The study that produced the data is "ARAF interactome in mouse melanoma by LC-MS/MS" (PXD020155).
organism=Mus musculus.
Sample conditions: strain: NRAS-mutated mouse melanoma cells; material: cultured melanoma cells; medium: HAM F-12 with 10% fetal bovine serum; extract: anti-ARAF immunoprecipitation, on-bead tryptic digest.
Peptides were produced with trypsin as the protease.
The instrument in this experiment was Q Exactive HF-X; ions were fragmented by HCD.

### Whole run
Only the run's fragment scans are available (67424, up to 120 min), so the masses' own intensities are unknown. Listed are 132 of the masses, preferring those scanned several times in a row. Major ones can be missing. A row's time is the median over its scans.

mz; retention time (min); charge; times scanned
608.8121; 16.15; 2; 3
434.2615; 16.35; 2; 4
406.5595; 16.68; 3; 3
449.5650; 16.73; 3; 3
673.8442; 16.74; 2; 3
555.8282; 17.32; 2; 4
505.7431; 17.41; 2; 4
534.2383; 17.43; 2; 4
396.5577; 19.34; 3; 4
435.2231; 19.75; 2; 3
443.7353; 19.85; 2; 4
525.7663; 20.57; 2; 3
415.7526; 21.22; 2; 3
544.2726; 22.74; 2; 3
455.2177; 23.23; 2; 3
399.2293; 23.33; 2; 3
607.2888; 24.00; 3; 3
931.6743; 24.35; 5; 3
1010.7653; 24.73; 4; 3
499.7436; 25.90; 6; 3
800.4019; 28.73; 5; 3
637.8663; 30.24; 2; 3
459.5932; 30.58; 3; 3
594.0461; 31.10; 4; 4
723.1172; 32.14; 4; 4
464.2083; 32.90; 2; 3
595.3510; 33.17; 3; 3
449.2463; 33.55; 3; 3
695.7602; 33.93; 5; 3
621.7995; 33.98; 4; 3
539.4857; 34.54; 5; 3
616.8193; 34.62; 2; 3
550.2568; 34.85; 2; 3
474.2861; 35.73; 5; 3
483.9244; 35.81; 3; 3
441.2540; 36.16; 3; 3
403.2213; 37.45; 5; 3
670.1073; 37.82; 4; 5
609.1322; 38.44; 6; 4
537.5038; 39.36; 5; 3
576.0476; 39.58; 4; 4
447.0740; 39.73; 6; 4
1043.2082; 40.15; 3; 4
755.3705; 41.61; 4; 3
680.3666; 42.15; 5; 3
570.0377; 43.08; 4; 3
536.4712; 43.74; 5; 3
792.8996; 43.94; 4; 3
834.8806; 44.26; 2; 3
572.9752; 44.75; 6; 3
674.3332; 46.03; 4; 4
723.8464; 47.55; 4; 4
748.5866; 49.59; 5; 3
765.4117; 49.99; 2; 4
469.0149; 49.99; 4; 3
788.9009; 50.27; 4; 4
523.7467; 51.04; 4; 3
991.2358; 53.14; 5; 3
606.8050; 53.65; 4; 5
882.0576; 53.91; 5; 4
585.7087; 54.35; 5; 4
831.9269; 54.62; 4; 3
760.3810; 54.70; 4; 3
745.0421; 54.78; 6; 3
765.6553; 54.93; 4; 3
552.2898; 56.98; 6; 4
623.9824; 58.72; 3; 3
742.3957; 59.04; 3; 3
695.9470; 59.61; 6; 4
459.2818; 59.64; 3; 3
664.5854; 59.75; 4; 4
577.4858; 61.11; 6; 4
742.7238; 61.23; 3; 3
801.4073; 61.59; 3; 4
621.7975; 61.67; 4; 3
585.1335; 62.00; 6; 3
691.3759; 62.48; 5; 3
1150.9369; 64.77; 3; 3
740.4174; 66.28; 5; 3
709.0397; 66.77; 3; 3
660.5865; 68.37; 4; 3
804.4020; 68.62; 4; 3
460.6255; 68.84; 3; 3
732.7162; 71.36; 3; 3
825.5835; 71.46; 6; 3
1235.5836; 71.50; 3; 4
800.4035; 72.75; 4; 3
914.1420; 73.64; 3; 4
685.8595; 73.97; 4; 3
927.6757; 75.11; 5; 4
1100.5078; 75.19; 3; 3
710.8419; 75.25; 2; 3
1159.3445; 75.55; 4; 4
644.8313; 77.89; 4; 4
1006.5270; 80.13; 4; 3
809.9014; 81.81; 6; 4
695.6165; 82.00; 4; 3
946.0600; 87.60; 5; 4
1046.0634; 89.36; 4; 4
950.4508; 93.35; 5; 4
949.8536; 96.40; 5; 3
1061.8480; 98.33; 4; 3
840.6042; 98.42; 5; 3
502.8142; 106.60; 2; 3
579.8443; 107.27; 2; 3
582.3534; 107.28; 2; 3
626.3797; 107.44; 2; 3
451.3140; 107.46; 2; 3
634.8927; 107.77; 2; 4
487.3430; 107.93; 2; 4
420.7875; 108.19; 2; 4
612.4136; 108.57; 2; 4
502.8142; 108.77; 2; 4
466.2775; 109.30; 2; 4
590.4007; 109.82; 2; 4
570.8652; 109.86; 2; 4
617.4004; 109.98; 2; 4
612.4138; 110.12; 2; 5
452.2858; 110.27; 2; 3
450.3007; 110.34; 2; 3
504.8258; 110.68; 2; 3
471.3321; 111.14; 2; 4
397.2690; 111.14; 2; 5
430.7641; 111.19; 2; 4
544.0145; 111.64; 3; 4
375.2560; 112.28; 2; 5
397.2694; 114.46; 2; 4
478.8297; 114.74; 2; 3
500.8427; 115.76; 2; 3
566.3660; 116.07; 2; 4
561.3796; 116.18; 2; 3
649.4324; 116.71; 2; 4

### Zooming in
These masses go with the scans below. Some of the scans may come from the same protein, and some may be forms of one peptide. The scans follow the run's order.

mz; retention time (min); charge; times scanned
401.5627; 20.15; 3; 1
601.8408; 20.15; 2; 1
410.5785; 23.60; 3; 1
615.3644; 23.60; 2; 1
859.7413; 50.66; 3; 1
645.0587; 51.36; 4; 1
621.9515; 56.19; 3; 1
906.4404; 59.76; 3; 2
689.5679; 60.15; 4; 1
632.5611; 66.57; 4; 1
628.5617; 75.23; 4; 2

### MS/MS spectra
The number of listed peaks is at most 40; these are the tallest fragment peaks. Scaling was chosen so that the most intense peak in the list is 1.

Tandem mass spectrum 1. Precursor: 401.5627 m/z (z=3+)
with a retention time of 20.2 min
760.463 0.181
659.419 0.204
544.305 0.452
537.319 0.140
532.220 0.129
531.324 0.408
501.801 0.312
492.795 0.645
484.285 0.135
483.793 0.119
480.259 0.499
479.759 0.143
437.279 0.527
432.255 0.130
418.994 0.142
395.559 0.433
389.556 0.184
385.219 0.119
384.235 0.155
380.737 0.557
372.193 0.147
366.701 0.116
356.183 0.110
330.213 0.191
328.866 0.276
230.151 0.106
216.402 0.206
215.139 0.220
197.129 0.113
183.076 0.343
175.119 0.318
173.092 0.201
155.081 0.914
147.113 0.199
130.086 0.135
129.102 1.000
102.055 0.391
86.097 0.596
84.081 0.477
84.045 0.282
Fragment matches: 84.045 imm. E-H2O, 84.081 imm. K-NH3, 86.097 imm. L/I, 102.055 a(1), 129.102 y(1)-H2O, 130.086 y(1)-NH3, 147.113 y(1), 173.092 a(2), 183.076 b(2)-H2O, 197.129 int LT-H2O, 215.139 int LT, 230.151 int TK, 330.213 y(5)^2+, 380.737 y(6)^2+, 385.219 int VRE, 395.559 precursor-H2O^3+, 432.255 y(3), 437.279 y(7)^2+, 492.795 y(8)-H2O^2+, 501.801 y(8)^2+, 531.324 y(4), 537.319 y(9)^2+, 659.419 y(5), 760.463 y(6)
Peptide call: EAELTKVREK
Confidence in the match: high

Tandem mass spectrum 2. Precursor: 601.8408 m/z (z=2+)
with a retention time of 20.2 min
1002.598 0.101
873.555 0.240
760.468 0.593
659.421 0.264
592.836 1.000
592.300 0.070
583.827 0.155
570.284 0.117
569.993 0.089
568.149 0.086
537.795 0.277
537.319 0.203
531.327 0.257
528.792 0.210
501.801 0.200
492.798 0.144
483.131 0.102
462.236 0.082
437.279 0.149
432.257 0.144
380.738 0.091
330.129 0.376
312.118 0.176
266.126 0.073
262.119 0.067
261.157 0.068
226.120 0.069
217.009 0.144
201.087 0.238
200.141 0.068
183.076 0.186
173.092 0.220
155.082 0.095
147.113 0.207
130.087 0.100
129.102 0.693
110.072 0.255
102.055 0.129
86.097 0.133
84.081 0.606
Same neutral mass as scan 1, at another charge and at about the same time. The peaks in common include that scan's y(3), y(4), y(5), y(6), y(6)^2+, y(7)^2+, y(8)^2+ and y(9)^2+.
Fragment matches: 84.081 imm. K-NH3, 86.097 imm. L/I, 102.055 a(1), 129.102 y(1)-H2O, 130.087 y(1)-NH3, 147.113 y(1), 173.092 a(2), 183.076 b(2)-H2O, 201.087 b(2), 312.118 b(3)-H2O, 330.129 b(3), 380.738 y(6)^2+, 432.257 y(3), 437.279 y(7)^2+, 492.798 y(8)-H2O^2+, 501.801 y(8)^2+, 528.792 b(9)^2+, 531.327 y(4), 537.319 y(9)^2+, 592.836 precursor-H2O^2+, 659.421 y(5), 760.468 y(6), 873.555 y(7), 1002.598 y(8)
Peptide call: EAELTKVREK
Confidence in the match: high

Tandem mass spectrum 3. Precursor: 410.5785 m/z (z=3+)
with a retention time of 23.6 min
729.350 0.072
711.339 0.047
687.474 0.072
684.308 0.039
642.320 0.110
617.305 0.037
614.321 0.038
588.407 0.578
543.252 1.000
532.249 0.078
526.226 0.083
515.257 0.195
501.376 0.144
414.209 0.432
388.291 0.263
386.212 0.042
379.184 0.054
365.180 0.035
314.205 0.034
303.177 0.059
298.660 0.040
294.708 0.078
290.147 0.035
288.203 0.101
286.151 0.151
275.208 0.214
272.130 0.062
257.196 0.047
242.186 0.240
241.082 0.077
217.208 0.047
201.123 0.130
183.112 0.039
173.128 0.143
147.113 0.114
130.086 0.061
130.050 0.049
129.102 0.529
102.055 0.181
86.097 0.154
Fragment matches: 86.097 imm. L/I, 102.055 imm. E, 129.102 y(1)-H2O, 130.086 y(1)-NH3, 147.113 y(1), 173.128 int SI-CO, 183.112 int SI-H2O, 201.123 int SI, 242.186 int LK, 257.196 y(2)-H2O, 272.130 b(4)^2+, 275.208 y(2), 286.151 b(2), 294.708 y(5)^2+, 314.205 int SIL, 365.180 b(6)^2+, 386.212 a(3), 388.291 y(3), 414.209 b(3), 501.376 y(4), 515.257 a(4), 526.226 b(4)-NH3, 543.252 b(4), 588.407 y(5), 614.321 a(5), 642.320 b(5), 687.474 y(6), 711.339 b(6)-H2O, 729.350 b(6)
Peptide call: REQEVSILKK
Confidence in the match: high

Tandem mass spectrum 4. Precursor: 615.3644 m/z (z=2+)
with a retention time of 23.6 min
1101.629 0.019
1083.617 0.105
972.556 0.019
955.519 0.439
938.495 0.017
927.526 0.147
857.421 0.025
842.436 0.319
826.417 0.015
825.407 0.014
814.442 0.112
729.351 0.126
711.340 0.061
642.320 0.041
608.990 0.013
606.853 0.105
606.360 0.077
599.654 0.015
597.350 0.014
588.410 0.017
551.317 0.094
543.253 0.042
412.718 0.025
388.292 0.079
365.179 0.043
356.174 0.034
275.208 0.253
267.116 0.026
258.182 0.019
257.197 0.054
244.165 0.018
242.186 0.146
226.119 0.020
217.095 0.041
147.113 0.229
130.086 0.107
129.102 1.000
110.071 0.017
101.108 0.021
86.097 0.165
The same neutral mass as scan 3, at another charge and at about the same time. Shared peaks include that scan's b(4), b(5), b(6), b(6)^2+, y(1), y(2), y(3) and y(5).
Fragment matches: 86.097 imm. L/I, 101.108 imm. K, 129.102 y(1)-H2O, 130.086 y(1)-NH3, 147.113 y(1), 242.186 int LK, 257.197 y(2)-H2O, 258.182 y(2)-NH3, 275.208 y(2), 356.174 b(6)-H2O^2+, 365.179 b(6)^2+, 388.292 y(3), 412.718 b(7)-H2O^2+, 543.253 b(4), 588.410 y(5), 606.360 precursor-H2O^2+, 606.853 precursor-NH3^2+, 642.320 b(5), 711.340 b(6)-H2O, 729.351 b(6), 814.442 a(7), 825.407 b(7)-NH3, 826.417 b(7)-NH3 13C, 842.436 b(7), 927.526 a(8), 938.495 b(8)-NH3, 955.519 b(8), 1083.617 b(9)
Peptide call: REQEVSILKK
Confidence in the match: high

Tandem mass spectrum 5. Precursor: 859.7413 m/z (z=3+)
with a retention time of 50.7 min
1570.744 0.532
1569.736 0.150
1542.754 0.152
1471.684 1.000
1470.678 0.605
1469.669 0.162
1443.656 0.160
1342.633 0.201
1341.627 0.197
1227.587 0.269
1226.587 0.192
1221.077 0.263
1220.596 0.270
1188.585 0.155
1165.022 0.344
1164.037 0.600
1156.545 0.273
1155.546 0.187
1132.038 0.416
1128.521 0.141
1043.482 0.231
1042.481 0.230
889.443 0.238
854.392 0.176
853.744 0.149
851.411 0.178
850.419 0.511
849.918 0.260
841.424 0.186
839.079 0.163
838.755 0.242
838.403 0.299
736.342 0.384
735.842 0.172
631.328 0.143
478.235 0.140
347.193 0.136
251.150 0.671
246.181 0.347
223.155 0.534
Fragment matches: 223.155 a(2), 251.150 b(2), 347.193 y(3), 478.235 y(4), 853.744 precursor-H2O^3+, 1128.521 y(19)^2+, 1132.038 y(20)-CH4SO^2+, 1164.037 y(20)^2+, 1188.585 y(21)-CH4SO^2+, 1220.596 y(21)^2+
Peptide call: HLAAENRLTEMETM(ox)QSQLMAEK
Confidence in the match: very low
Competing matches: HLAAENRLTEM(ox)ETMQSQLMAEK [very low]
The peaks do not settle the modification site.

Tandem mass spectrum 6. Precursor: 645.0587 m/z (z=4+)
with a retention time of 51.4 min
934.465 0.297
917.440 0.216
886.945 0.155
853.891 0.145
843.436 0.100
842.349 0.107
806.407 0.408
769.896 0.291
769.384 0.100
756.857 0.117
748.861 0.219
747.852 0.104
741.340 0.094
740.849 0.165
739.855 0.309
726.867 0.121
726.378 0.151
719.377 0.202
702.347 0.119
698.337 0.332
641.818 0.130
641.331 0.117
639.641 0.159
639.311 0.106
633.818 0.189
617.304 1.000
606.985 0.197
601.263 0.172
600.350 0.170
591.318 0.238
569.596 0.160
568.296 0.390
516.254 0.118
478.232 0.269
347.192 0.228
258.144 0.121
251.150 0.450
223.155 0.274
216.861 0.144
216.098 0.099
Fragment matches: 216.098 int QS, 223.155 a(2), 251.150 b(2), 258.144 y(2)-H2O, 347.192 y(3), 478.232 y(4), 568.296 b(10)^2+, 591.318 y(5), 633.818 b(11)^2+, 698.337 b(12)^2+, 702.347 y(6)-NH3, 719.377 y(6), 739.855 b(13)-H2O^2+, 748.861 b(13)^2+, 806.407 y(7), 917.440 y(8)-NH3, 934.465 y(8)
Peptide call: HLAAENRLTEMETM(ox)QSQLMAEK
Confidence in the match: fairly high
Competing matches: HLAAENRLTEM(ox)ETMQSQLMAEK [very low]
The peaks do not settle the modification site.

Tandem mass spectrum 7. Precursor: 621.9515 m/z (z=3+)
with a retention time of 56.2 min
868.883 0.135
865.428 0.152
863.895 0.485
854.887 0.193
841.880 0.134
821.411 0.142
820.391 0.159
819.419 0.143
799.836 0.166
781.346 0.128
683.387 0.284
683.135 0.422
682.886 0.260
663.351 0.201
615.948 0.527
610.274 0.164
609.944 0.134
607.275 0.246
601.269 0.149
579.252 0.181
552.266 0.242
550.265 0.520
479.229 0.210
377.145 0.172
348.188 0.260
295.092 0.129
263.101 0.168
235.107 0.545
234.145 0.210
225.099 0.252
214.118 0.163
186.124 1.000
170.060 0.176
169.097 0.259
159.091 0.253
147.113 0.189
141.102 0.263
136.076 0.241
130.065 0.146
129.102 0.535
Fragment matches: no assignments
Peptide call: no peptide assigned

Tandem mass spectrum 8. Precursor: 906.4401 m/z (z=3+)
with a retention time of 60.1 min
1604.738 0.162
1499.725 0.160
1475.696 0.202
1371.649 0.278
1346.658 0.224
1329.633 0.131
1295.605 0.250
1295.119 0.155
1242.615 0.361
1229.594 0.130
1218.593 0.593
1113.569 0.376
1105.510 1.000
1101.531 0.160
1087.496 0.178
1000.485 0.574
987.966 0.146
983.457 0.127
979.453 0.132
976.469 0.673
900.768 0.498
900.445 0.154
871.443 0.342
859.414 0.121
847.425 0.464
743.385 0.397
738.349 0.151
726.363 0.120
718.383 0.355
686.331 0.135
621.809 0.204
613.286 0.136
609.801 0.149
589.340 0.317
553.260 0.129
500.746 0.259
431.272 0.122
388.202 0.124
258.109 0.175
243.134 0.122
Fragment matches: 243.134 int EL, 258.109 int QE, 388.202 b(3), 431.272 y(3), 500.746 b(8)^2+, 553.260 y(9)^2+, 589.340 y(5), 609.801 y(10)^2+, 621.809 b(10)^2+, 686.331 b(11)^2+, 718.383 y(6), 726.363 b(6)-NH3, 738.349 y(12)^2+, 743.385 b(6), 847.425 y(7), 859.414 y(14)^2+, 871.443 b(7), 900.768 precursor-NH3^3+, 976.469 y(8), 979.453 y(16)-NH3^2+, 983.457 b(8)-NH3, 987.966 y(16)^2+, 1000.485 b(8), 1087.496 y(9)-H2O, 1101.531 y(18)^2+, 1105.510 y(9), 1113.569 b(9), 1218.593 y(10), 1229.594 y(20)^2+, 1242.615 b(10), 1329.633 y(11)-NH3, 1346.658 y(11), 1371.649 b(11), 1475.696 y(12), 1499.725 b(12), 1604.738 y(13)
Peptide call: KMQQNIQELEEQLEEEESARQK
Confidence in the match: high

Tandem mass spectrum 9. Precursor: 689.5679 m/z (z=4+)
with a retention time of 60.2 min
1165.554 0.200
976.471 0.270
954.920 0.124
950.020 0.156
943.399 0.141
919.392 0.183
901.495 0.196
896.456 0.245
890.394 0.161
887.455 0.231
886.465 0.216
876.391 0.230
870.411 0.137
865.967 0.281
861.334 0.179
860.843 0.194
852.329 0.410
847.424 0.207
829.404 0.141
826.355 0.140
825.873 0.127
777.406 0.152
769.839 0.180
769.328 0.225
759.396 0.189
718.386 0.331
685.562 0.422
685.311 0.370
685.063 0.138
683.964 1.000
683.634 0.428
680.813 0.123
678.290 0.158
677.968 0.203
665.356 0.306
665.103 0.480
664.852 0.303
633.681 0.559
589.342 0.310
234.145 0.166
Fragment matches: 589.342 y(5), 685.063 precursor-H2O^4+, 685.311 precursor-NH3^4+, 685.562 precursor-NH3^4+ 13C, 718.386 y(6), 769.328 b(12)^2+, 825.873 b(13)^2+, 847.424 y(7), 876.391 y(21)^3+, 890.394 b(14)^2+, 954.920 b(15)^2+, 976.471 y(8)
Peptide call: KMQQNIQELEEQLEEEESARQK + a calcium ion in place of two protons (+37.947 Da) (site open)
Confidence in the match: low

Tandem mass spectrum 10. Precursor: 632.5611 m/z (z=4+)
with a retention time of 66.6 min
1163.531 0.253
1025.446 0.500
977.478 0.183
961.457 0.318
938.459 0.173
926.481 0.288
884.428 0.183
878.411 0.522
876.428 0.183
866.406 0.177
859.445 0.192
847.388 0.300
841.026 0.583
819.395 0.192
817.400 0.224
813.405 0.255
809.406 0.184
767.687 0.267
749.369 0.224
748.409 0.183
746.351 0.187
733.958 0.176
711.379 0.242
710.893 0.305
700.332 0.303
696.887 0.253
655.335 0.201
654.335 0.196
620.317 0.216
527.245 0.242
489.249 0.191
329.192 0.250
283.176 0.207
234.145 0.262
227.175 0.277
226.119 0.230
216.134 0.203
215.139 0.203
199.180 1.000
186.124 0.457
Fragment matches: 199.180 a(2), 216.134 y(2)-H2O, 227.175 b(2), 234.145 y(2), 749.369 y(6), 767.687 y(19)^3+, 878.411 y(7), 1025.446 y(8)
Peptide call: LLEDRVAEFTTNLM(ox)EEEEKSK
Confidence in the match: fairly high

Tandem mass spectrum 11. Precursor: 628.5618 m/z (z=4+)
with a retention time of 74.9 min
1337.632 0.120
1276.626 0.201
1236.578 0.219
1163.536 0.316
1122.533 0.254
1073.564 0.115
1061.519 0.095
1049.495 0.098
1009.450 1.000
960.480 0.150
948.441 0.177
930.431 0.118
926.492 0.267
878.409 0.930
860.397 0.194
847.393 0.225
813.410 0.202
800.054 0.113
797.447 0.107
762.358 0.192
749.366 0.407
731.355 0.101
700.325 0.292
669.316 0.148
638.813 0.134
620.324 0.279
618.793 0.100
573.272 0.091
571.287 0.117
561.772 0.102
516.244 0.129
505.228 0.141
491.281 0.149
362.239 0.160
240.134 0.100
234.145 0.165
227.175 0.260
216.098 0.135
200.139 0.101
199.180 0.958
Against scan 10, the neutral mass is about 16.00 Da lighter. Recurring here: that scan's b(2), y(2), y(6) and y(7). Shifted by that mass, divided by the ion's charge: that scan's y(8) to 1009.450, y(19)^3+ to 762.358.
Fragment matches: 199.180 a(2), 216.098 int TN, 227.175 b(2), 234.145 y(2), 362.239 y(3), 491.281 y(4), 505.228 y(8)^2+, 561.772 y(9)^2+, 618.793 y(10)^2+, 620.324 y(5), 669.316 y(11)^2+, 731.355 y(6)-H2O, 749.366 y(6), 762.358 y(19)^3+, 797.447 b(7), 800.054 y(20)^3+, 860.397 y(7)-H2O, 878.409 y(7), 926.492 b(8), 1009.450 y(8), 1073.564 b(9), 1122.533 y(9), 1236.578 y(10), 1337.632 y(11)
Peptide call: LLEDRVAEFTTNLMEEEEKSK
Confidence in the match: high

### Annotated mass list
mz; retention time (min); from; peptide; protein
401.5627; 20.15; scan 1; EAELTKVREK; Myh9
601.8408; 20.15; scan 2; EAELTKVREK; Myh9
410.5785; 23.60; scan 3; REQEVSILKK; Myh9
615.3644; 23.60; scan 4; REQEVSILKK; Myh9
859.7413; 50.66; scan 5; HLAAENRLTEMETM(ox)QSQLMAEK (only a guess); Myh9, if the peptide is right
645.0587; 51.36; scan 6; HLAAENRLTEMETM(ox)QSQLMAEK (site uncertain); Myh9
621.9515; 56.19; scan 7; unknown; -
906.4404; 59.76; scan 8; KMQQNIQELEEQLEEEESARQK; Myh9
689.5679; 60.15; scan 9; KMQQNIQELEEQLEEEESARQK with a calcium ion in place of two protons (+37.947 Da); the site is not settled (only a guess); Myh9, if the peptide is right
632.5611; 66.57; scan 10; LLEDRVAEFTTNLM(ox)EEEEKSK; Myh9
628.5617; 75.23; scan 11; LLEDRVAEFTTNLMEEEEKSK; Myh9

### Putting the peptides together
- Scans 1, 2, 3, 4, 6, 8, 10 and 11: 5 peptides of Myosin-9 (Myh9, Q8VDD5). These scans cover residues 851-882, 940-961, 996-1016 and 1165-1174 of its 1960 residues. Scans 5 and 9 may belong here too.